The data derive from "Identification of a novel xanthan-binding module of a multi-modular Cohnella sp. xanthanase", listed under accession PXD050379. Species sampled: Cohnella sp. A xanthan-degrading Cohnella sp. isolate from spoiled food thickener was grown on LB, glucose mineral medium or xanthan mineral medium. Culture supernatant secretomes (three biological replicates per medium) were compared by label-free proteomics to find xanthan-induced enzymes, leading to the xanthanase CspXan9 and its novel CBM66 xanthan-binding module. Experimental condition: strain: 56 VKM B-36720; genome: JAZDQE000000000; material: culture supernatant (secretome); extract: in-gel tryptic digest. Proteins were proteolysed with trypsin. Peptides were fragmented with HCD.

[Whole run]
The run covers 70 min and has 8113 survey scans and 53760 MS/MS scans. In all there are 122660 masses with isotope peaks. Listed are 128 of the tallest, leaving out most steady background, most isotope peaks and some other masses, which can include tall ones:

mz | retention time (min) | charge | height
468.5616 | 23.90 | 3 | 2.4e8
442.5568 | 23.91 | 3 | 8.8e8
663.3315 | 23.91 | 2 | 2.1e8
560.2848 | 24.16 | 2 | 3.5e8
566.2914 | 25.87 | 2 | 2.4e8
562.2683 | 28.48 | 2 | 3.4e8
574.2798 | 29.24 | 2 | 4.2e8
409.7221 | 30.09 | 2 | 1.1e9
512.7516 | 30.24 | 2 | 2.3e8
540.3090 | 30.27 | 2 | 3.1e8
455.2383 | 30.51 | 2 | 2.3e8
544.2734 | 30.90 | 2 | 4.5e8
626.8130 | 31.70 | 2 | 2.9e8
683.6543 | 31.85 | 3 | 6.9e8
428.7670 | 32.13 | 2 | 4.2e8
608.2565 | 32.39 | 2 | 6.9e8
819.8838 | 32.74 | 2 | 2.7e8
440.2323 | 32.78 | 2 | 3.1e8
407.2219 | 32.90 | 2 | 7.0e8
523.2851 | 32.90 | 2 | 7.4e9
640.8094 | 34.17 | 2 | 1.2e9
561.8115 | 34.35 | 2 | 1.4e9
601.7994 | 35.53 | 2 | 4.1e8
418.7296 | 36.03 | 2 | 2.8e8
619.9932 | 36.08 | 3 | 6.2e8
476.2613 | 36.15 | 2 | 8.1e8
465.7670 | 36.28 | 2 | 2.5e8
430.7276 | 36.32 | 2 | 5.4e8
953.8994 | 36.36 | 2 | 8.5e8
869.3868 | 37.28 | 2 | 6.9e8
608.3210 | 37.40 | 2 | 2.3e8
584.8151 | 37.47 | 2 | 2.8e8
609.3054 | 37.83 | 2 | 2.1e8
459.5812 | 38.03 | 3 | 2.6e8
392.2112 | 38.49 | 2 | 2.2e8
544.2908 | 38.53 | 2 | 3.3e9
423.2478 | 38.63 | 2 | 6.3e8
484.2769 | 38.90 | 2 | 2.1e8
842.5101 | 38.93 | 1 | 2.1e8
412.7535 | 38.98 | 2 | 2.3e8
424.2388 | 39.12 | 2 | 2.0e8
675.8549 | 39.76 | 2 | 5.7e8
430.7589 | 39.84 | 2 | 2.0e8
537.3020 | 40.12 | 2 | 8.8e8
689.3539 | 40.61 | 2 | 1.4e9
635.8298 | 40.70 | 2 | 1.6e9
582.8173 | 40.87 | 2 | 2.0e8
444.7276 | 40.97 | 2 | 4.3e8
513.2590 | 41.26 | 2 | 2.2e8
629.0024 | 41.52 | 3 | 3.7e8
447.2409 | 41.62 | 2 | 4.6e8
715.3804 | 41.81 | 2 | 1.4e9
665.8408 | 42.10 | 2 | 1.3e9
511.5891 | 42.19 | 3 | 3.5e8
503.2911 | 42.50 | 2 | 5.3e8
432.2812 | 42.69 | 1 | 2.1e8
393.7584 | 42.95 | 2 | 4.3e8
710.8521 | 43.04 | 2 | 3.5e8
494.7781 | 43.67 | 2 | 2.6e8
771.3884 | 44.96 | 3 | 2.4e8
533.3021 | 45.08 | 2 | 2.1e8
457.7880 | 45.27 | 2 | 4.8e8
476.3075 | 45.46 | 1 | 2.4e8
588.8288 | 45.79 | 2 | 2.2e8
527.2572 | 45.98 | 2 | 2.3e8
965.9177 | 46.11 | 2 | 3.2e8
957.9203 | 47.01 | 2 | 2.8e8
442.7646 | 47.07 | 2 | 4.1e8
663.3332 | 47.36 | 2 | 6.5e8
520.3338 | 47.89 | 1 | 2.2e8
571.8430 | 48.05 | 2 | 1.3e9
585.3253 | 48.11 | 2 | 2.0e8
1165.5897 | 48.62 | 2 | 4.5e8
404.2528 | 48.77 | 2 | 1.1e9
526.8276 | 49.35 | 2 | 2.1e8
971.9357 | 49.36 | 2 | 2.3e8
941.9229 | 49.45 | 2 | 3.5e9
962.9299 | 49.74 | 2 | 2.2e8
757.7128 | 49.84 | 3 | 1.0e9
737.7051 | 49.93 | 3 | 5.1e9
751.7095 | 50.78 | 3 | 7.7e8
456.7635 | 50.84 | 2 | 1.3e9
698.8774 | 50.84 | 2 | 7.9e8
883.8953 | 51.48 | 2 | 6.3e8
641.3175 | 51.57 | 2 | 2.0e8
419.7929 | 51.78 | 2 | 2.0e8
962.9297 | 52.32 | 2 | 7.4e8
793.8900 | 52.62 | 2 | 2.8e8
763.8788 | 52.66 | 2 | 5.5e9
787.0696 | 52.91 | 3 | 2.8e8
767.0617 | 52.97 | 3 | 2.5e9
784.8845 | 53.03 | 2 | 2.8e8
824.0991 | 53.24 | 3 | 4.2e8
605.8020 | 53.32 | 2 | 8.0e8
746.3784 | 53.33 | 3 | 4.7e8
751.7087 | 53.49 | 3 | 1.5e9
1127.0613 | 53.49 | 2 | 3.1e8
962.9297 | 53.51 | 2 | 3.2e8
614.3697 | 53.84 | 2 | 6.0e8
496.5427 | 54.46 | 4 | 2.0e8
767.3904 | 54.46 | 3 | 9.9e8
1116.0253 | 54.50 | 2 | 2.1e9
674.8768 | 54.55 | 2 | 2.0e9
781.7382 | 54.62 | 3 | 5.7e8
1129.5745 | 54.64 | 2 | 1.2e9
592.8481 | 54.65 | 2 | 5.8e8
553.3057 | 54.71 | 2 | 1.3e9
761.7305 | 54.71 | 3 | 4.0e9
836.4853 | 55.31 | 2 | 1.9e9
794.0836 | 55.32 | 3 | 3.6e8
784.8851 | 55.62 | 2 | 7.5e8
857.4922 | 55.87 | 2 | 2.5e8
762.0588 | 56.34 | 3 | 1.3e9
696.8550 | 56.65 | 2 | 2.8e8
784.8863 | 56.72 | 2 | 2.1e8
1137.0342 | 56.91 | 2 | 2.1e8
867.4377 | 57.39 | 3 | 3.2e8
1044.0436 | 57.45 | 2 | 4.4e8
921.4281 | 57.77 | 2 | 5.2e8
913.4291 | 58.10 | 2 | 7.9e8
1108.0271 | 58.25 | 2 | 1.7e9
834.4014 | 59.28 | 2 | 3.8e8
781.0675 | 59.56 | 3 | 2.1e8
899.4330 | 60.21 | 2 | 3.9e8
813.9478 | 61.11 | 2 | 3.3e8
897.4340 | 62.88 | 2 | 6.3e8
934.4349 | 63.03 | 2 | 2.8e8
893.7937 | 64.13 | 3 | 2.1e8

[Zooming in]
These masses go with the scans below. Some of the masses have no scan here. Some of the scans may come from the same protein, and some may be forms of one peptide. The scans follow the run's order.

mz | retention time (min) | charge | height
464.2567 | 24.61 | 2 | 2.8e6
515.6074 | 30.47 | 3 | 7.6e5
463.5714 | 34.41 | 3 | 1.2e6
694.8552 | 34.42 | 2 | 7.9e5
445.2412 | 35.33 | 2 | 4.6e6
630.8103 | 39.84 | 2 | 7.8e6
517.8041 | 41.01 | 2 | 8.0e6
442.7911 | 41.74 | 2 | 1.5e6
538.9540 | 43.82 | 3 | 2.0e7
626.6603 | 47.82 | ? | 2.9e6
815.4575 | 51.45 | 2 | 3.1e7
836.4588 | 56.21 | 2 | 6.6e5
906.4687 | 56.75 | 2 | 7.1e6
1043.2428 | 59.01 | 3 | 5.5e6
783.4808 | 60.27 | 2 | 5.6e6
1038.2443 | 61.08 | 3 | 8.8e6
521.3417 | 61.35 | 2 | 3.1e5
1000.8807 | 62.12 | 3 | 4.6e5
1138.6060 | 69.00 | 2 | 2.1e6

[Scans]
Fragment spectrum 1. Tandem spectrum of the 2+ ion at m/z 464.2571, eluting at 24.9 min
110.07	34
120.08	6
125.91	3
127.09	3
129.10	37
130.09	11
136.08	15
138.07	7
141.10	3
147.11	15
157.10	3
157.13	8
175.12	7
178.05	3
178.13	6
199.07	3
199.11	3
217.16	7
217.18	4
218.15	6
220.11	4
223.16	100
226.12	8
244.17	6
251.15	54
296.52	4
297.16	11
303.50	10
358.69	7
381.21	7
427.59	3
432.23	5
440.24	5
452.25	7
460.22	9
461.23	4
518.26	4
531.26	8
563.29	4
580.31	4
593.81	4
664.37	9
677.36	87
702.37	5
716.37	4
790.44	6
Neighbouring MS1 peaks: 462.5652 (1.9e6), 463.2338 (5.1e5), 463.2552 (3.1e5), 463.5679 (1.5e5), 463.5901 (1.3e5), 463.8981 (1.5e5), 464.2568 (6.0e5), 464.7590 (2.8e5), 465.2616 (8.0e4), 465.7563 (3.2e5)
Possible peptides: {"HIPQAYAK": 0.99}
Source protein: D-3-phosphoglycerate dehydrogenase (serA, A0ABT6TF53, Cohnella hashimotonis)
Assigned peaks:
110.07	34	H immonium
120.08	6	?
125.91	3	?
127.09	3	?
129.10	37	y1-H2O
130.09	11	y1-NH3
136.08	15	Y immonium
138.07	7	?
141.10	3	?
147.11	15	y1
157.10	3	?
157.13	8	?
175.12	7	?
178.05	3	?
178.13	6	?
199.07	3	?
199.11	3	?
217.16	7	?
217.18	4	?
218.15	6	y2
220.11	4	?
223.16	100	a2
226.12	8	int PQ
244.17	6	?
251.15	54	b2
296.52	4	?
297.16	11	int PQA
303.50	10	?
358.69	7	?
381.21	7	y3
427.59	3	?
432.23	5	?
440.24	5	?
452.25	7	y4
460.22	9	int PQAY
461.23	4	?
518.26	4	?
531.26	8	int PQAYA
563.29	4	?
580.31	4	y5
593.81	4	?
664.37	9	?
677.36	87	y6
702.37	5	?
716.37	4	?
790.44	6	y7

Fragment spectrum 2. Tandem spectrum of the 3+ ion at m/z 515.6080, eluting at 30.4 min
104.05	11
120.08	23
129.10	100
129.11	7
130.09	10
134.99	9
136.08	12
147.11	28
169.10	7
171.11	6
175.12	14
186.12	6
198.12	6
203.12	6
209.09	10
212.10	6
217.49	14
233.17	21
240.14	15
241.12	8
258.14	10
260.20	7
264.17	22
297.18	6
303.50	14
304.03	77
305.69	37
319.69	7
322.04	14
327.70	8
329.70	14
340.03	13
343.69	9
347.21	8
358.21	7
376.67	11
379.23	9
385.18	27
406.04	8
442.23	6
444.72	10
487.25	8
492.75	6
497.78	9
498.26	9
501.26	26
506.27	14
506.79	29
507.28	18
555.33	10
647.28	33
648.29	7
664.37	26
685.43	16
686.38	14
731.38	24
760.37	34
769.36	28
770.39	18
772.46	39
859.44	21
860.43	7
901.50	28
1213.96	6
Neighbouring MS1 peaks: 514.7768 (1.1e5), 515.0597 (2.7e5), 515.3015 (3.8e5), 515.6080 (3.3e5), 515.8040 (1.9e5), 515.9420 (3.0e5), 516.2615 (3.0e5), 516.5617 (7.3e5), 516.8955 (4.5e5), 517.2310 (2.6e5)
Possible peptides: {"RKGNVMVIC[+57.0215]ENPK": 0.99}
Source protein: Large ribosomal subunit protein bL36 (rpmJ, A0A3D9HUN1, Cohnella phaseoli)
Assigned peaks:
104.05	11	M immonium
120.08	23	?
129.10	100	y1-H2O
129.11	7	a1
130.09	10	y1-NH3
134.99	9	?
136.08	12	?
147.11	28	y1
169.10	7	?
171.11	6	?
175.12	14	?
186.12	6	?
198.12	6	?
203.12	6	?
209.09	10	?
212.10	6	?
217.49	14	?
233.17	21	?
240.14	15	?
241.12	8	?
258.14	10	?
260.20	7	?
264.17	22	?
297.18	6	?
303.50	14	?
304.03	77	?
305.69	37	?
319.69	7	?
322.04	14	?
327.70	8	?
329.70	14	?
340.03	13	?
343.69	9	b6++
347.21	8	?
358.21	7	y3
376.67	11	?
379.23	9	?
385.18	27	?
406.04	8	?
442.23	6	?
444.72	10	?
487.25	8	y4
492.75	6	?
497.78	9	?
498.26	9	?
501.26	26	?
506.27	14	?
506.79	29	?
507.28	18	?
555.33	10	b5
647.28	33	y5
648.29	7	?
664.37	26	?
685.43	16	?
686.38	14	b6
731.38	24	?
760.37	34	y6
769.36	28	?
770.39	18	?
772.46	39	?
859.44	21	y7
860.43	7	?
901.50	28	?
1213.96	6	?

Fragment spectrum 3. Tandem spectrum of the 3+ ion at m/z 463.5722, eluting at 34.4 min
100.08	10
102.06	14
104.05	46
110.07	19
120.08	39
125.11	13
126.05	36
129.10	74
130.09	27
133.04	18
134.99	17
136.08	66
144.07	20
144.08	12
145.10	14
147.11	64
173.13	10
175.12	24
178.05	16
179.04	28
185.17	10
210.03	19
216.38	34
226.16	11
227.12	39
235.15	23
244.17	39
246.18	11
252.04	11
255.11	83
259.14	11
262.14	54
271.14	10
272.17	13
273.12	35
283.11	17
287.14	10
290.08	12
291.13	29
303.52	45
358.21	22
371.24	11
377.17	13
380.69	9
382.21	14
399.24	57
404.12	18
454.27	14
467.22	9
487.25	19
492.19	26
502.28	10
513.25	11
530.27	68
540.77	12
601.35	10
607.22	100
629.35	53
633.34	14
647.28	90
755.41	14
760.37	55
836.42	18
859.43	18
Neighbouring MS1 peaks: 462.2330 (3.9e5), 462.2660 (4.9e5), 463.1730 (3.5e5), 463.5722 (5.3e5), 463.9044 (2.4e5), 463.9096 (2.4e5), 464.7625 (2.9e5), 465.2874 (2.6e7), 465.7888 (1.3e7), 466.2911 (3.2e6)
Relative to scan 2, the neutral mass is about 156.11 Da lighter. The peaks in common include scan 2's y1, y3, y4, y5, y6 and y7. Moved by the same mass: that scan's b6 to 530.27 (b5 here).
Possible peptides: {"KGNVMVIC[+57.0215]ENPK": 0.99}
Source protein: Large ribosomal subunit protein bL36 (rpmJ, A0A3D9HUN1, Cohnella phaseoli)
Assigned peaks:
100.08	10	?
102.06	14	E immonium
104.05	46	M immonium
110.07	19	?
120.08	39	?
125.11	13	?
126.05	36	?
129.10	74	y1-H2O
130.09	27	y1-NH3
133.04	18	C(cam) immonium
134.99	17	?
136.08	66	?
144.07	20	?
144.08	12	?
145.10	14	?
147.11	64	y1
173.13	10	?
175.12	24	?
178.05	16	?
179.04	28	?
185.17	10	?
210.03	19	?
216.38	34	?
226.16	11	y2-H2O
227.12	39	?
235.15	23	?
244.17	39	y2
246.18	11	?
252.04	11	?
255.11	83	?
259.14	11	?
262.14	54	?
271.14	10	int GNV
272.17	13	a3
273.12	35	?
283.11	17	?
287.14	10	?
290.08	12	?
291.13	29	?
303.52	45	?
358.21	22	y3
371.24	11	a4
377.17	13	?
380.69	9	y6++
382.21	14	b4-NH3
399.24	57	b4
404.12	18	int C[+57.0215]EN
454.27	14	?
467.22	9	?
487.25	19	y4
492.19	26	?
502.28	10	a5
513.25	11	b5-NH3
530.27	68	b5
540.77	12	?
601.35	10	a6
607.22	100	?
629.35	53	b6
633.34	14	?
647.28	90	y5
755.41	14	?
760.37	55	y6
836.42	18	?
859.43	18	y7

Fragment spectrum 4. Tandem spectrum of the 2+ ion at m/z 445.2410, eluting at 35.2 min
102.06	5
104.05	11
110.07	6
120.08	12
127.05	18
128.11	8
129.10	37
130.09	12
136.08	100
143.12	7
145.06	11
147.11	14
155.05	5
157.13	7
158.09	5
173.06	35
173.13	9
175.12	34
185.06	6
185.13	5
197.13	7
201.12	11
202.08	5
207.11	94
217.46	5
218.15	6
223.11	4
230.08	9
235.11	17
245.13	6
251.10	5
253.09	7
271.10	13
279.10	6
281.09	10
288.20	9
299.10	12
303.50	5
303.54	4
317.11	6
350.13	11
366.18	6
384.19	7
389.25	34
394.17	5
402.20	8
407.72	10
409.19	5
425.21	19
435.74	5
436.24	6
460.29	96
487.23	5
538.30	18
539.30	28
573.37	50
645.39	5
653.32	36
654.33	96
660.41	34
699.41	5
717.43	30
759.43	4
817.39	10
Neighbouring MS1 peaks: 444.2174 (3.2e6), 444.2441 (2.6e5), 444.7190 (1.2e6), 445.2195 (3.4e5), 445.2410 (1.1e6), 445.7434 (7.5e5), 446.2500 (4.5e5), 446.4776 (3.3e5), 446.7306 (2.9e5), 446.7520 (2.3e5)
Possible peptides: {"GN[+0.9840]GSLATIR": 0.95}
Source protein: Large ribosomal subunit protein uL3 (rplC, A0ABT6TAM5, Cohnella hashimotonis)
Assigned peaks:
102.06	5	?
104.05	11	?
110.07	6	?
120.08	12	?
127.05	18	?
128.11	8	?
129.10	37	?
130.09	12	?
136.08	100	?
143.12	7	?
145.06	11	a2
147.11	14	?
155.05	5	b2-H2O
157.13	7	?
158.09	5	y1-NH3
173.06	35	b2
173.13	9	?
175.12	34	y1
185.06	6	?
185.13	5	?
197.13	7	?
201.12	11	?
202.08	5	a3
207.11	94	?
217.46	5	?
218.15	6	?
223.11	4	?
230.08	9	b3
235.11	17	?
245.13	6	?
251.10	5	?
253.09	7	?
271.10	13	?
279.10	6	?
281.09	10	?
288.20	9	y2
299.10	12	b4-H2O
303.50	5	?
303.54	4	?
317.11	6	b4
350.13	11	?
366.18	6	?
384.19	7	?
389.25	34	y3
394.17	5	?
402.20	8	?
407.72	10	y8-H2O++
409.19	5	?
425.21	19	?
435.74	5	?
436.24	6	precursor-H2O++
460.29	96	y4
487.23	5	?
538.30	18	?
539.30	28	?
573.37	50	y5
645.39	5	?
653.32	36	?
654.33	96	?
660.41	34	y6
699.41	5	y7-H2O
717.43	30	y7
759.43	4	?
817.39	10	?

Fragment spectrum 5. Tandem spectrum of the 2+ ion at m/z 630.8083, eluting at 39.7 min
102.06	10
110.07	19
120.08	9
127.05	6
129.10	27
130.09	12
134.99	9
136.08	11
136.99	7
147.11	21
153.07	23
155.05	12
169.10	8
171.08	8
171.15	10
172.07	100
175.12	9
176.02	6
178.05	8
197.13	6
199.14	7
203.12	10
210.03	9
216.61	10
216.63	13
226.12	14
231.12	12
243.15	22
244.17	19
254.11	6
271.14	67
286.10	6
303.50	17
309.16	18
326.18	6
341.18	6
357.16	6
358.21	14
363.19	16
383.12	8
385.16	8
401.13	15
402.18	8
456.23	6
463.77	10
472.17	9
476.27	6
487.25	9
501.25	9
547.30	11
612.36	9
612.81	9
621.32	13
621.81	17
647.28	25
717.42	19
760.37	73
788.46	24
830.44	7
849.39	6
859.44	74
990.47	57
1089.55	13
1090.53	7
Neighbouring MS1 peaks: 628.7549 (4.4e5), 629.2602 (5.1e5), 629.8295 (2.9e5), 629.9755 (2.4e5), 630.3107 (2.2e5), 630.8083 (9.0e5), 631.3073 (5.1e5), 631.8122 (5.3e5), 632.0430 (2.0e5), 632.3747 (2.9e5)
Relative to scan 3, this peptide measures about 128.09 Da lighter. Recurring here: that scan's y1, y2, y3, y4, y5, y6 and y7. Moved by the same mass: that scan's b4 to 271.14 (b3 here), b5 to 402.18 (b4 here), b6 to 501.25 (b5 here).
Possible peptides: {"GNVMVIC[+57.0215]ENPK": 0.99}
Source protein: Large ribosomal subunit protein bL36 (rpmJ, A0A3D9HUN1, Cohnella phaseoli)
Assigned peaks:
102.06	10	E immonium
110.07	19	?
120.08	9	?
127.05	6	?
129.10	27	y1-H2O
130.09	12	y1-NH3
134.99	9	?
136.08	11	?
136.99	7	?
147.11	21	y1
153.07	23	?
155.05	12	b2-NH3
169.10	8	?
171.08	8	?
171.15	10	?
172.07	100	b2
175.12	9	?
176.02	6	?
178.05	8	?
197.13	6	?
199.14	7	?
203.12	10	int VM-CO
210.03	9	?
216.61	10	?
216.63	13	?
226.12	14	?
231.12	12	int VM
243.15	22	a3
244.17	19	y2
254.11	6	b3-NH3
271.14	67	b3
286.10	6	?
303.50	17	?
309.16	18	?
326.18	6	?
341.18	6	y3-NH3
357.16	6	?
358.21	14	y3
363.19	16	?
383.12	8	?
385.16	8	b4-NH3
401.13	15	?
402.18	8	b4
456.23	6	?
463.77	10	?
472.17	9	?
476.27	6	?
487.25	9	y4
501.25	9	b5
547.30	11	?
612.36	9	?
612.81	9	?
621.32	13	?
621.81	17	?
647.28	25	y5
717.42	19	?
760.37	73	y6
788.46	24	?
830.44	7	?
849.39	6	?
859.44	74	y7
990.47	57	y8
1089.55	13	y9
1090.53	7	?

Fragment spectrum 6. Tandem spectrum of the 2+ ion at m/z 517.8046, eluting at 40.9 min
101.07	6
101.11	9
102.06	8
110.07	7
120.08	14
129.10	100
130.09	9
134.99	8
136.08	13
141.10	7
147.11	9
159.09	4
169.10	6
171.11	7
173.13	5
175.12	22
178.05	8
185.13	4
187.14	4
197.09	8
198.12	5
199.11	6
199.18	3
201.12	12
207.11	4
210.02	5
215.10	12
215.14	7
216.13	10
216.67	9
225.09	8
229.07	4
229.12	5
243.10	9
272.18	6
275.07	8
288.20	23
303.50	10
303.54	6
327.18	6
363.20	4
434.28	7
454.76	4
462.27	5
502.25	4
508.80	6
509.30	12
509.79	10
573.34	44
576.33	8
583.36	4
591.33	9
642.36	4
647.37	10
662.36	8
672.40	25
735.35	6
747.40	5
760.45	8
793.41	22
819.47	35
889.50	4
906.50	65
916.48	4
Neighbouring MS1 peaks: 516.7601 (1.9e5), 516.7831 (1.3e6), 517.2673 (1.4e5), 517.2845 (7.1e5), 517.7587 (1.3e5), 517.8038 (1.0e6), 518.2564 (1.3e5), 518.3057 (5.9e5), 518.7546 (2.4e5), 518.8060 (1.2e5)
Possible peptides: {"KSFVGVELR": 0.99}
Source protein: D-3-phosphoglycerate dehydrogenase (serA, A0ABT6TF53, Cohnella hashimotonis)
Assigned peaks:
101.07	6	?
101.11	9	a1
102.06	8	E immonium
110.07	7	?
120.08	14	F immonium
129.10	100	?
130.09	9	?
134.99	8	?
136.08	13	?
141.10	7	?
147.11	9	?
159.09	4	?
169.10	6	?
171.11	7	?
173.13	5	?
175.12	22	y1
178.05	8	?
185.13	4	?
187.14	4	?
197.09	8	?
198.12	5	b2-H2O
199.11	6	b2-NH3
199.18	3	?
201.12	12	?
207.11	4	?
210.02	5	?
215.10	12	?
215.14	7	?
216.13	10	b2
216.67	9	?
225.09	8	?
229.07	4	?
229.12	5	?
243.10	9	?
272.18	6	?
275.07	8	?
288.20	23	y2
303.50	10	?
303.54	6	?
327.18	6	?
363.20	4	b3
434.28	7	a4
454.76	4	?
462.27	5	b4
502.25	4	?
508.80	6	precursor-H2O++
509.30	12	?
509.79	10	?
573.34	44	y5
576.33	8	?
583.36	4	?
591.33	9	?
642.36	4	?
647.37	10	?
662.36	8	?
672.40	25	y6
735.35	6	?
747.40	5	b7
760.45	8	?
793.41	22	?
819.47	35	y7
889.50	4	?
906.50	65	y8
916.48	4	?

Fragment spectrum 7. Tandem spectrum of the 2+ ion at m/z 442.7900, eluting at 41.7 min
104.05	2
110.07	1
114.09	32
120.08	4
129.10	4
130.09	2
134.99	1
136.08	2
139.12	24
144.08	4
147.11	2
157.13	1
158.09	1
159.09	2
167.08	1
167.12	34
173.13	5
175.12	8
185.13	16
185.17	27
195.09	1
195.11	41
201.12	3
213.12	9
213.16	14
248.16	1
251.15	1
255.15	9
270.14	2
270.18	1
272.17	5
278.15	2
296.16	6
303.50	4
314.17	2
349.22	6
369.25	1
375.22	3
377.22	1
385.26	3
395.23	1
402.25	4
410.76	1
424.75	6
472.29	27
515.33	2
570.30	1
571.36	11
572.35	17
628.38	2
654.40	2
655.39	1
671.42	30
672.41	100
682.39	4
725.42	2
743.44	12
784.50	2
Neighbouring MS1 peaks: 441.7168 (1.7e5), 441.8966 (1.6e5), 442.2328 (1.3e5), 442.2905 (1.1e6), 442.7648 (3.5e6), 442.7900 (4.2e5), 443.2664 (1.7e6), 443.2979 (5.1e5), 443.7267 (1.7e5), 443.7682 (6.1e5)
Possible peptides: {"VLGVLGLGR via the M+1 peak": 0.99}
Source protein: a variant or close relative of D-3-phosphoglycerate dehydrogenase (serA, A0ABT6TF53, Cohnella hashimotonis)
Assigned peaks:
104.05	2	?
110.07	1	?
114.09	32	?
120.08	4	?
129.10	4	?
130.09	2	?
134.99	1	?
136.08	2	?
139.12	24	?
144.08	4	?
147.11	2	?
157.13	1	?
158.09	1	y1-NH3
159.09	2	?
167.08	1	?
167.12	34	?
173.13	5	?
175.12	8	y1
185.13	16	?
185.17	27	a2
195.09	1	?
195.11	41	?
201.12	3	?
213.12	9	?
213.16	14	b2
248.16	1	?
251.15	1	?
255.15	9	?
270.14	2	?
270.18	1	b3
272.17	5	?
278.15	2	?
296.16	6	?
303.50	4	?
314.17	2	?
349.22	6	?
369.25	1	b4
375.22	3	?
377.22	1	?
385.26	3	?
395.23	1	?
402.25	4	y4
410.76	1	?
424.75	6	?
472.29	27	?
515.33	2	y5
570.30	1	?
571.36	11	?
572.35	17	?
628.38	2	?
654.40	2	y7-NH3
655.39	1	?
671.42	30	y7
672.41	100	?
682.39	4	?
725.42	2	?
743.44	12	?
784.50	2	y8

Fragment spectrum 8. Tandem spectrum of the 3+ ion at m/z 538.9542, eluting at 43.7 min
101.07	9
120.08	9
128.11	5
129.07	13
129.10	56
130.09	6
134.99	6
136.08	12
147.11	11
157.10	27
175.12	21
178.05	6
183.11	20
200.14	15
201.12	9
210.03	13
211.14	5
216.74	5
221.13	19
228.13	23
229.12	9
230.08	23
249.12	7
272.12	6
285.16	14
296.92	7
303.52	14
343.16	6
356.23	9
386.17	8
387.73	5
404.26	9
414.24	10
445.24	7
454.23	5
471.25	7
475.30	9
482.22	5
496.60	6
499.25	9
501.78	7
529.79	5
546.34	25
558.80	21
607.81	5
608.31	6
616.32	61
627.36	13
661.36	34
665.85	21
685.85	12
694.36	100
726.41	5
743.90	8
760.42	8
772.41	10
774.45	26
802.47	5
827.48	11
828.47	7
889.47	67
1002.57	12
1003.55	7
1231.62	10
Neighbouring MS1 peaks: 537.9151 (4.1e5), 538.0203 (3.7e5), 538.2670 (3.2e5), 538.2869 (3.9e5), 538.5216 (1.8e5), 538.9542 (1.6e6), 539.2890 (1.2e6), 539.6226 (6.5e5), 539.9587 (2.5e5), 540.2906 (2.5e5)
Possible peptides: {"AGVGVDNIDLDAATKR": 0.99}
Source protein: D-3-phosphoglycerate dehydrogenase (serA, A0ABT6TF53, Cohnella hashimotonis)
Assigned peaks:
101.07	9	a2
120.08	9	?
128.11	5	?
129.07	13	b2
129.10	56	int GV-CO
130.09	6	?
134.99	6	?
136.08	12	?
147.11	11	?
157.10	27	int GV
175.12	21	y1
178.05	6	?
183.11	20	?
200.14	15	a3
201.12	9	int ID-CO
210.03	13	?
211.14	5	?
216.74	5	?
221.13	19	?
228.13	23	b3
229.12	9	int ID
230.08	23	int DN
249.12	7	?
272.12	6	int GVD
285.16	14	b4
296.92	7	?
303.52	14	?
343.16	6	int DNI
356.23	9	?
386.17	8	int GVDN
387.73	5	y7++
404.26	9	y3
414.24	10	?
445.24	7	y8++
454.23	5	?
471.25	7	a6
475.30	9	y4
482.22	5	?
496.60	6	?
499.25	9	b6
501.78	7	y9++
529.79	5	?
546.34	25	y5
558.80	21	y10++
607.81	5	y11-NH3++
608.31	6	y11-NH3++ 13C
616.32	61	y11++
627.36	13	?
661.36	34	y6
665.85	21	y12++
685.85	12	y13-NH3++
694.36	100	y13++
726.41	5	?
743.90	8	y14++
760.42	8	?
772.41	10	y15++
774.45	26	y7
802.47	5	?
827.48	11	?
828.47	7	?
889.47	67	y8
1002.57	12	y9
1003.55	7	?
1231.62	10	y11

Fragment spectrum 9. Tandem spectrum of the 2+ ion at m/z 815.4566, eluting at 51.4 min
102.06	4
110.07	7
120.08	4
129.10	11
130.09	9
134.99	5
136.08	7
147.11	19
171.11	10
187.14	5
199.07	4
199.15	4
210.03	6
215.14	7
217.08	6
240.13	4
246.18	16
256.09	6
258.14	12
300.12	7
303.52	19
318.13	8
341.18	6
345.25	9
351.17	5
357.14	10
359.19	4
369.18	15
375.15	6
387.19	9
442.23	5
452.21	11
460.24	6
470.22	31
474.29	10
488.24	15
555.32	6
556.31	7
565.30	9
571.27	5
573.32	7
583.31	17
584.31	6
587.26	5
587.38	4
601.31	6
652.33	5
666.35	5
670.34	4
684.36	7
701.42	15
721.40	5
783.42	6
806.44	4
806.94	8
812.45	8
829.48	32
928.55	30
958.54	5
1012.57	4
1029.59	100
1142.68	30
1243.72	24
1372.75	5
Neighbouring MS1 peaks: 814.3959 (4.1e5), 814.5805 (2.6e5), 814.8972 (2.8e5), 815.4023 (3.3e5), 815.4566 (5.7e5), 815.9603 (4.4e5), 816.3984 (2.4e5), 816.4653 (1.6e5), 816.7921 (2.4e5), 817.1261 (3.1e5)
Possible peptides: {"LGSETITVQNLEVVK": 0.99}
Source protein: Large ribosomal subunit protein uL3 (rplC, A0ABT6TAM5, Cohnella hashimotonis)
Assigned peaks:
102.06	4	E immonium
110.07	7	?
120.08	4	?
129.10	11	y1-H2O
130.09	9	y1-NH3
134.99	5	?
136.08	7	?
147.11	19	y1
171.11	10	b2
187.14	5	int TI-CO
199.07	4	int SE-H2O
199.15	4	int VV
210.03	6	?
215.14	7	int TI
217.08	6	int SE
240.13	4	b3-H2O
246.18	16	y2
256.09	6	?
258.14	12	b3
300.12	7	int SET-H2O
303.52	19	?
318.13	8	int SET
341.18	6	?
345.25	9	y3
351.17	5	?
357.14	10	?
359.19	4	a4
369.18	15	b4-H2O
375.15	6	int GSET
387.19	9	b4
442.23	5	?
452.21	11	?
460.24	6	a5
470.22	31	b5-H2O
474.29	10	y4
488.24	15	b5
555.32	6	?
556.31	7	?
565.30	9	?
571.27	5	?
573.32	7	a6
583.31	17	b6-H2O
584.31	6	?
587.26	5	?
587.38	4	y5
601.31	6	b6
652.33	5	?
666.35	5	?
670.34	4	?
684.36	7	b7-H2O
701.42	15	y6
721.40	5	y13-H2O++
783.42	6	b8-H2O
806.44	4	precursor-H2O++
806.94	8	precursor-NH3++
812.45	8	y7-NH3
829.48	32	y7
928.55	30	y8
958.54	5	?
1012.57	4	y9-NH3
1029.59	100	y9
1142.68	30	y10
1243.72	24	y11
1372.75	5	y12

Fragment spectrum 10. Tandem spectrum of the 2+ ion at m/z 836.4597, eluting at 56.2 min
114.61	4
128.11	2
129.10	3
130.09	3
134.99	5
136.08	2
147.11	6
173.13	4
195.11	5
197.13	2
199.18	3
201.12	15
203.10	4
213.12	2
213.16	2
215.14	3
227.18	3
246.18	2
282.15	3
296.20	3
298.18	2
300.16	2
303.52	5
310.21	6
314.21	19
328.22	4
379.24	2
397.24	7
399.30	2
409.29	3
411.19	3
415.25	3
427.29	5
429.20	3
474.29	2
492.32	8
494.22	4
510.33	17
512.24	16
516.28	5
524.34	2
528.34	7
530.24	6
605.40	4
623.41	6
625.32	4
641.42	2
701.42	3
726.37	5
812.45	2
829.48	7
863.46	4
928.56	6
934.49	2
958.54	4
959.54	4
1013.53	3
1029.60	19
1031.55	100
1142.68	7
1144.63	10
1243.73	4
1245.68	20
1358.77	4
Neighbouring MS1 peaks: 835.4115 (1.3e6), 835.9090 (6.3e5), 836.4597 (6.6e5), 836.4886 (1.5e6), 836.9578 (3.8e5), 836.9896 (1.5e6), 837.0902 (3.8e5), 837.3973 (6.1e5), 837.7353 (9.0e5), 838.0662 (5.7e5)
Relative to scan 9, this peptide measures about 42.01 Da heavier. The peaks in common include scan 9's y2, y4, y6, y7, y8, y9, y10 and y11. Shifted by that mass: that scan's b2 to 213.12, b3 to 300.16, b4 to 429.20, b5 to 530.24.
Possible peptides: {"[+42.0106]-LGSETITVQNLEVVK": 0.85}
Source protein: Large ribosomal subunit protein uL3 (rplC, A0ABT6TAM5, Cohnella hashimotonis)
Assigned peaks:
114.61	4	?
128.11	2	a1
129.10	3	y1-H2O
130.09	3	y1-NH3
134.99	5	?
136.08	2	?
147.11	6	y1
173.13	4	?
195.11	5	b2-H2O
197.13	2	?
199.18	3	?
201.12	15	?
203.10	4	?
213.12	2	b2
213.16	2	?
215.14	3	?
227.18	3	?
246.18	2	y2
282.15	3	b3-H2O
296.20	3	int ITV-H2O
298.18	2	?
300.16	2	b3
303.52	5	?
310.21	6	?
314.21	19	int ITV
328.22	4	y3-NH3
379.24	2	?
397.24	7	?
399.30	2	?
409.29	3	?
411.19	3	b4-H2O
415.25	3	int TITV
427.29	5	?
429.20	3	b4
474.29	2	y4
492.32	8	?
494.22	4	?
510.33	17	?
512.24	16	b5-H2O
516.28	5	?
524.34	2	?
528.34	7	?
530.24	6	b5
605.40	4	?
623.41	6	?
625.32	4	b6-H2O
641.42	2	?
701.42	3	y6
726.37	5	b7-H2O
812.45	2	y7-NH3
829.48	7	y7
863.46	4	?
928.56	6	y8
934.49	2	?
958.54	4	?
959.54	4	?
1013.53	3	?
1029.60	19	y9
1031.55	100	?
1142.68	7	y10
1144.63	10	?
1243.73	4	y11
1245.68	20	?
1358.77	4	?

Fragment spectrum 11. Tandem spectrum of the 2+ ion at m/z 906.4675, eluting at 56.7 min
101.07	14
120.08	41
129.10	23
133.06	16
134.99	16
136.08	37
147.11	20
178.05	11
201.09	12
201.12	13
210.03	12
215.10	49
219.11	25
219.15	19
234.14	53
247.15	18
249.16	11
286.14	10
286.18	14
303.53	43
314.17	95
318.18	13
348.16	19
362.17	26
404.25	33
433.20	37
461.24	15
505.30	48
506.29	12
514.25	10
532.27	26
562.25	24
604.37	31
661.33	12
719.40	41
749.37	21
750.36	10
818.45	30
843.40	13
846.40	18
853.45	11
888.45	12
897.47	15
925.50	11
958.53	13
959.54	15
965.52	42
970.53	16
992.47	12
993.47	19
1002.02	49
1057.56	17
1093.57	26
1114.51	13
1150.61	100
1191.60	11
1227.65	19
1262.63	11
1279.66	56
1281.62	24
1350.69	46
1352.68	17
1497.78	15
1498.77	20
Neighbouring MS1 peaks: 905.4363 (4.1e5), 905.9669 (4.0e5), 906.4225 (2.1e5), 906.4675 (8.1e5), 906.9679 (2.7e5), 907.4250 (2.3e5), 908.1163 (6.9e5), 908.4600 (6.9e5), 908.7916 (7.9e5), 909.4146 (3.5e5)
Possible peptides: {"VDVFAEGQFVDVTGISK via the M+1 peak": 0.99}
Source protein: Large ribosomal subunit protein uL3 (rplC, A0ABT6TAM5, Cohnella hashimotonis)
Assigned peaks:
101.07	14	Q immonium
120.08	41	F immonium
129.10	23	y1-H2O
133.06	16	?
134.99	16	?
136.08	37	?
147.11	20	y1
178.05	11	?
201.09	12	int AE
201.12	13	int VT
210.03	12	?
215.10	49	b2
219.11	25	int FA
219.15	19	int VF-CO
234.14	53	y2
247.15	18	int VF
249.16	11	?
286.14	10	?
286.18	14	a3
303.53	43	?
314.17	95	b3
318.18	13	int VFA
348.16	19	int FAE
362.17	26	int DVF
404.25	33	y4
433.20	37	?
461.24	15	b4
505.30	48	y5
506.29	12	?
514.25	10	?
532.27	26	b5
562.25	24	?
604.37	31	y6
661.33	12	b6
719.40	41	y7
749.37	21	y14++
750.36	10	?
818.45	30	y8
843.40	13	?
846.40	18	b8
853.45	11	?
888.45	12	?
897.47	15	?
925.50	11	?
958.53	13	?
959.54	15	?
965.52	42	y9
970.53	16	?
992.47	12	?
993.47	19	b9
1002.02	49	?
1057.56	17	?
1093.57	26	y10
1114.51	13	?
1150.61	100	y11
1191.60	11	?
1227.65	19	?
1262.63	11	y12-NH3
1279.66	56	y12
1281.62	24	?
1350.69	46	y13
1352.68	17	?
1497.78	15	y14
1498.77	20	y14 13C

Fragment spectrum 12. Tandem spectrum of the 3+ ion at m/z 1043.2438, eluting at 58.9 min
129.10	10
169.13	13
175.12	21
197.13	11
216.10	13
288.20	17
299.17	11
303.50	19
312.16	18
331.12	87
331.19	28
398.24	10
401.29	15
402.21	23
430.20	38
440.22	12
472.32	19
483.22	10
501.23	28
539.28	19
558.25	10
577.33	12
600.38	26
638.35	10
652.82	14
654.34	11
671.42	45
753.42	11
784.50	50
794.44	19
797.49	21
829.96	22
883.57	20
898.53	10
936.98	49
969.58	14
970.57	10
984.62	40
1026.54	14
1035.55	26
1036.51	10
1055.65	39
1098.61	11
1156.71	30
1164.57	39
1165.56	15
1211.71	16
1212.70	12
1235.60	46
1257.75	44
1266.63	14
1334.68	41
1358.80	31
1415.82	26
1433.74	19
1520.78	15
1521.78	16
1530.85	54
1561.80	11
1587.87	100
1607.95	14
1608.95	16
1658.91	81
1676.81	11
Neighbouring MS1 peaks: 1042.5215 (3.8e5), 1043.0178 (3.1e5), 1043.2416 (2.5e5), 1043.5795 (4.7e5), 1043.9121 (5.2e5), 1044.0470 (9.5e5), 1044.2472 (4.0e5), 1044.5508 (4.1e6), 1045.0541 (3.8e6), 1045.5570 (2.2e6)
Possible peptides: {"KLGM[+15.9949]TQVFAADGSVVPVTVIEATPNVVLQK": 0.60}
Source protein: Large ribosomal subunit protein uL3 (rplC, A0ABT6TAM5, Cohnella hashimotonis), if the peptide is right
Assigned peaks:
129.10	10	y1-H2O
169.13	13	?
175.12	21	?
197.13	11	?
216.10	13	?
288.20	17	?
299.17	11	?
303.50	19	?
312.16	18	?
331.12	87	?
331.19	28	?
398.24	10	?
401.29	15	?
402.21	23	?
430.20	38	?
440.22	12	?
472.32	19	?
483.22	10	?
501.23	28	?
539.28	19	?
558.25	10	?
577.33	12	?
600.38	26	?
638.35	10	?
652.82	14	b13-H2O++
654.34	11	?
671.42	45	?
753.42	11	?
784.50	50	?
794.44	19	?
797.49	21	y7
829.96	22	?
883.57	20	?
898.53	10	y8
936.98	49	?
969.58	14	y9
970.57	10	?
984.62	40	?
1026.54	14	?
1035.55	26	?
1036.51	10	?
1055.65	39	?
1098.61	11	y10
1156.71	30	?
1164.57	39	?
1165.56	15	?
1211.71	16	y11
1212.70	12	?
1235.60	46	b12
1257.75	44	?
1266.63	14	?
1334.68	41	?
1358.80	31	?
1415.82	26	?
1433.74	19	?
1520.78	15	b15
1521.78	16	b15 13C
1530.85	54	?
1561.80	11	?
1587.87	100	?
1607.95	14	y15
1608.95	16	y15 13C
1658.91	81	?
1676.81	11	?

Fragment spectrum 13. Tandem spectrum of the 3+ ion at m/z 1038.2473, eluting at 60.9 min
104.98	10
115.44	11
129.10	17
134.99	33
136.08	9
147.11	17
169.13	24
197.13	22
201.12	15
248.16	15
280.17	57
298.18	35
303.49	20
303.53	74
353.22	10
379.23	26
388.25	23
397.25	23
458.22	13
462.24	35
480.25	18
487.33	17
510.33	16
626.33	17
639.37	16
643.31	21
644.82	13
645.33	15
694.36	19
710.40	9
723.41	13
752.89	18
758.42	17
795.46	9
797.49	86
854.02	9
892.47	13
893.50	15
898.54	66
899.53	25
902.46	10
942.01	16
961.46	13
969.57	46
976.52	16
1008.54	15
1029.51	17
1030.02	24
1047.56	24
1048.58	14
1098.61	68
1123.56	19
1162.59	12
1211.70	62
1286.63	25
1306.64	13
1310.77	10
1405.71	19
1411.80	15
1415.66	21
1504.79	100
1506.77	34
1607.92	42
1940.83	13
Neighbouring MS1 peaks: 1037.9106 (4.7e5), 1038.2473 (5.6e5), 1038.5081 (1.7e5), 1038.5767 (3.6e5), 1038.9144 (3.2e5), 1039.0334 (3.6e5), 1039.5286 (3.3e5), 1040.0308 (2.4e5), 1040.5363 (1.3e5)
Possible peptides: {"KLGMTQVFAADGSVVPVTVIEATPNVVLQK via the M+1 peak": 0.99}
Source protein: Large ribosomal subunit protein uL3 (rplC, A0ABT6TAM5, Cohnella hashimotonis)
Assigned peaks:
104.98	10	?
115.44	11	?
129.10	17	y1-H2O
134.99	33	?
136.08	9	?
147.11	17	y1
169.13	24	int VP-CO
197.13	22	int VP
201.12	15	int VT
248.16	15	?
280.17	57	int PVT-H2O
298.18	35	int PVT
303.49	20	?
303.53	74	?
353.22	10	?
379.23	26	?
388.25	23	y3
397.25	23	int VPVT
458.22	13	?
462.24	35	?
480.25	18	b9-NH3++
487.33	17	y4
510.33	16	int PVTVI
626.33	17	?
639.37	16	int PVTVIE
643.31	21	?
644.82	13	b13-H2O++
645.33	15	?
694.36	19	b14-H2O++
710.40	9	?
723.41	13	?
752.89	18	b15++
758.42	17	b7
795.46	9	y15-H2O++
797.49	86	y7
854.02	9	y16++
892.47	13	b18-H2O++
893.50	15	?
898.54	66	y8
899.53	25	?
902.46	10	?
942.01	16	b19-H2O++
961.46	13	?
969.57	46	y9
976.52	16	b9
1008.54	15	?
1029.51	17	?
1030.02	24	?
1047.56	24	b10
1048.58	14	?
1098.61	68	y10
1123.56	19	?
1162.59	12	b11
1211.70	62	y11
1286.63	25	?
1306.64	13	b13
1310.77	10	y12
1405.71	19	b14
1411.80	15	y13
1415.66	21	?
1504.79	100	b15
1506.77	34	?
1607.92	42	y15
1940.83	13	?

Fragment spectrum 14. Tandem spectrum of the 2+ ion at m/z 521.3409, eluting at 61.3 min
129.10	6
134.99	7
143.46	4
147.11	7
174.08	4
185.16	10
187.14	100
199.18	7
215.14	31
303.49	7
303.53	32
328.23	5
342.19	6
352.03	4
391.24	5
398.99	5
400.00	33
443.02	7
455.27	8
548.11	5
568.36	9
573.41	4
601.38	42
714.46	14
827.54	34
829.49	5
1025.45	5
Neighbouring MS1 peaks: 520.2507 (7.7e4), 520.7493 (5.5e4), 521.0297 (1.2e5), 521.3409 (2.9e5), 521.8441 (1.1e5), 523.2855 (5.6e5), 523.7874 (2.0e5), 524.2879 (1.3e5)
Possible peptides: {"TIILPLMIK": 0.99}
Source protein: YidC/Oxa1 family membrane protein insertase (KB449_31300, A0ABT6TRJ2, Cohnella hashimotonis)
Assigned peaks:
129.10	6	y1-H2O
134.99	7	?
143.46	4	?
147.11	7	y1
174.08	4	?
185.16	10	?
187.14	100	a2
199.18	7	?
215.14	31	b2
303.49	7	?
303.53	32	?
328.23	5	b3
342.19	6	int PLM
352.03	4	?
391.24	5	y3
398.99	5	?
400.00	33	?
443.02	7	?
455.27	8	int LPLM
548.11	5	?
568.36	9	?
573.41	4	?
601.38	42	y5
714.46	14	y6
827.54	34	y7
829.49	5	?
1025.45	5	?

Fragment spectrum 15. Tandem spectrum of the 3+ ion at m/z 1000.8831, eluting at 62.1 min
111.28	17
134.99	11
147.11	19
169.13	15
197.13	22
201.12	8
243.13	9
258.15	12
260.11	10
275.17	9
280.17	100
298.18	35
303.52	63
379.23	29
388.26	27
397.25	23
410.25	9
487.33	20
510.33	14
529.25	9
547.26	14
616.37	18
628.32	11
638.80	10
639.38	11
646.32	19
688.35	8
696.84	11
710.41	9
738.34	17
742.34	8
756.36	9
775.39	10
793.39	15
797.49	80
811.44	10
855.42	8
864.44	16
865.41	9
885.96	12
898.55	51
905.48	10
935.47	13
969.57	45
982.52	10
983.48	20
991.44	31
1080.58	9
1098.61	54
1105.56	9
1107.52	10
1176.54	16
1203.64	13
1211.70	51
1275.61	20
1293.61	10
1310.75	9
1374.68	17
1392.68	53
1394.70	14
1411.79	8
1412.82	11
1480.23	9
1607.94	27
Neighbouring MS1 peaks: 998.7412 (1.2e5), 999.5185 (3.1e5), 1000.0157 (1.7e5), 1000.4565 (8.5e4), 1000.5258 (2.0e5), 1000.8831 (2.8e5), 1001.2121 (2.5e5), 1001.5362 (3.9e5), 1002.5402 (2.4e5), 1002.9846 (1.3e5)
Possible peptides: {"LGM[+15.9949]TQVFAADGSVVPVTVIEATPNVVLQK via the M+1 peak": 0.99}
Source protein: Large ribosomal subunit protein uL3 (rplC, A0ABT6TAM5, Cohnella hashimotonis)
Assigned peaks:
111.28	17	?
134.99	11	?
147.11	19	y1
169.13	15	int VP-CO
197.13	22	int VP
201.12	8	int VT
243.13	9	int IE
258.15	12	y2-NH3
260.11	10	?
275.17	9	y2
280.17	100	int PVT-H2O
298.18	35	int PVT
303.52	63	?
379.23	29	?
388.26	27	y3
397.25	23	int VPVT
410.25	9	?
487.33	20	y4
510.33	14	int PVTVI
529.25	9	b5-H2O
547.26	14	b5
616.37	18	?
628.32	11	b6-H2O
638.80	10	?
639.38	11	int PVTVIE
646.32	19	b6
688.35	8	?
696.84	11	?
710.41	9	?
738.34	17	?
742.34	8	?
756.36	9	?
775.39	10	b7-H2O
793.39	15	b7
797.49	80	y7
811.44	10	?
855.42	8	?
864.44	16	b8
865.41	9	?
885.96	12	?
898.55	51	y8
905.48	10	?
935.47	13	b9
969.57	45	y9
982.52	10	?
983.48	20	?
991.44	31	?
1080.58	9	?
1098.61	54	y10
1105.56	9	?
1107.52	10	b11
1176.54	16	b12-H2O
1203.64	13	?
1211.70	51	y11
1275.61	20	b13-H2O
1293.61	10	b13
1310.75	9	y12
1374.68	17	b14-H2O
1392.68	53	b14
1394.70	14	?
1411.79	8	?
1412.82	11	?
1480.23	9	?
1607.94	27	y15

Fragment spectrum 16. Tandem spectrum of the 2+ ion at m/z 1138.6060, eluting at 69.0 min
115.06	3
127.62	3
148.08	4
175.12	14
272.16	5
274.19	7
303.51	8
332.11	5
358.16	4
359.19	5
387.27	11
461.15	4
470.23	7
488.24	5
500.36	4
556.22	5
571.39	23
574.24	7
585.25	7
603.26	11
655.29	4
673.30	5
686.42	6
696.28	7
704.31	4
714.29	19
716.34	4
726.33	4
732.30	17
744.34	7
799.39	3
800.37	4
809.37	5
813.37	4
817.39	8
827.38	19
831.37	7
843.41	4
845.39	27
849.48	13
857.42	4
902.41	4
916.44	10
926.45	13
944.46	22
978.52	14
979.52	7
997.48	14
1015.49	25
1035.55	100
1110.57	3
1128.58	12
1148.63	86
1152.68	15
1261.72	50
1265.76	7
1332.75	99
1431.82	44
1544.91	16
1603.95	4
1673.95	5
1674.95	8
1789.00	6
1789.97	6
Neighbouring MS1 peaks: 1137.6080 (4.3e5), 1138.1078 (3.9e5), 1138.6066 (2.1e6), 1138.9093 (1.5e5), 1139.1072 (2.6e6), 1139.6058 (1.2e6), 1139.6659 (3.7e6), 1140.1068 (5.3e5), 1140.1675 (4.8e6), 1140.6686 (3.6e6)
Possible peptides: {"TGLSEDELVAIIGEYDALLVR": 0.99}
Source protein: D-3-phosphoglycerate dehydrogenase (serA, A0ABT6TF53, Cohnella hashimotonis)
Assigned peaks:
115.06	3	?
127.62	3	?
148.08	4	?
175.12	14	y1
272.16	5	b3
274.19	7	y2
303.51	8	?
332.11	5	int SED
358.16	4	int DEL
359.19	5	b4
387.27	11	y3
461.15	4	int SEDE
470.23	7	b5-H2O
488.24	5	b5
500.36	4	y4
556.22	5	?
571.39	23	y5
574.24	7	?
585.25	7	b6-H2O
603.26	11	b6
655.29	4	?
673.30	5	?
686.42	6	y6
696.28	7	?
704.31	4	a7
714.29	19	b7-H2O
716.34	4	?
726.33	4	?
732.30	17	b7
744.34	7	?
799.39	3	?
800.37	4	?
809.37	5	?
813.37	4	?
817.39	8	a8
827.38	19	b8-H2O
831.37	7	?
843.41	4	?
845.39	27	b8
849.48	13	y7
857.42	4	?
902.41	4	?
916.44	10	?
926.45	13	b9-H2O
944.46	22	b9
978.52	14	y8
979.52	7	?
997.48	14	b10-H2O
1015.49	25	b10
1035.55	100	y9
1110.57	3	b11-H2O
1128.58	12	b11
1148.63	86	y10
1152.68	15	?
1261.72	50	y11
1265.76	7	?
1332.75	99	y12
1431.82	44	y13
1544.91	16	y14
1603.95	4	?
1673.95	5	y15
1674.95	8	y15 13C
1789.00	6	?
1789.97	6	?

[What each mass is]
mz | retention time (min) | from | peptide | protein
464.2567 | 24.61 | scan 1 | HIPQAYAK | serA
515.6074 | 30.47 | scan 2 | RKGNVMVIC[+57.0215]ENPK | rpmJ
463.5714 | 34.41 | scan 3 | KGNVMVIC[+57.0215]ENPK | rpmJ
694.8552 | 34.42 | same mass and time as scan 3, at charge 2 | KGNVMVIC[+57.0215]ENPK | rpmJ
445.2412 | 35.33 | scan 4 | GN[+0.9840]GSLATIR | rplC
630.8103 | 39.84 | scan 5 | GNVMVIC[+57.0215]ENPK | rpmJ
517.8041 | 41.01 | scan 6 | KSFVGVELR | serA
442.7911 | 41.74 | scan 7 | VLGVLGLGR via the M+1 peak | a variant or close relative of serA
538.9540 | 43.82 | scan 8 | AGVGVDNIDLDAATKR | serA
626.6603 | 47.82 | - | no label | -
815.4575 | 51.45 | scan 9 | LGSETITVQNLEVVK | rplC
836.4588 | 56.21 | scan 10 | [+42.0106]-LGSETITVQNLEVVK | rplC
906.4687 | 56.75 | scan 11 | VDVFAEGQFVDVTGISK via the M+1 peak | rplC
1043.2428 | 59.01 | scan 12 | KLGM[+15.9949]TQVFAADGSVVPVTVIEATPNVVLQK (uncertain) | rplC, if the peptide is right
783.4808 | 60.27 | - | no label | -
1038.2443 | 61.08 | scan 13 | KLGMTQVFAADGSVVPVTVIEATPNVVLQK via the M+1 peak | rplC
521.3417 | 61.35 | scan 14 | TIILPLMIK | YidC/Oxa1 family membrane protein insertase (A0ABT6TRJ2)
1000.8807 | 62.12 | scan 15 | LGM[+15.9949]TQVFAADGSVVPVTVIEATPNVVLQK via the M+1 peak | rplC
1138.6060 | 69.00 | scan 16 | TGLSEDELVAIIGEYDALLVR | serA

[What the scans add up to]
- Scans 1, 6, 7, 8 and 16: 5 peptides of D-3-phosphoglycerate dehydrogenase (serA, A0ABT6TF53, Cohnella hashimotonis) or of its close relatives.
- Scans 2, 3 and 5: 3 peptides of Large ribosomal subunit protein bL36 (rpmJ, A0A3D9HUN1, Cohnella phaseoli). These scans cover residues 19-31 of its 37 residues.
- Scans 4, 9, 10, 11, 13 and 15: 5 peptides of Large ribosomal subunit protein uL3 (rplC, A0ABT6TAM5, Cohnella hashimotonis). These scans cover residues 8-37, 96-112, 139-147 and 162-176 of its 206 residues. Scan 12 may belong here too.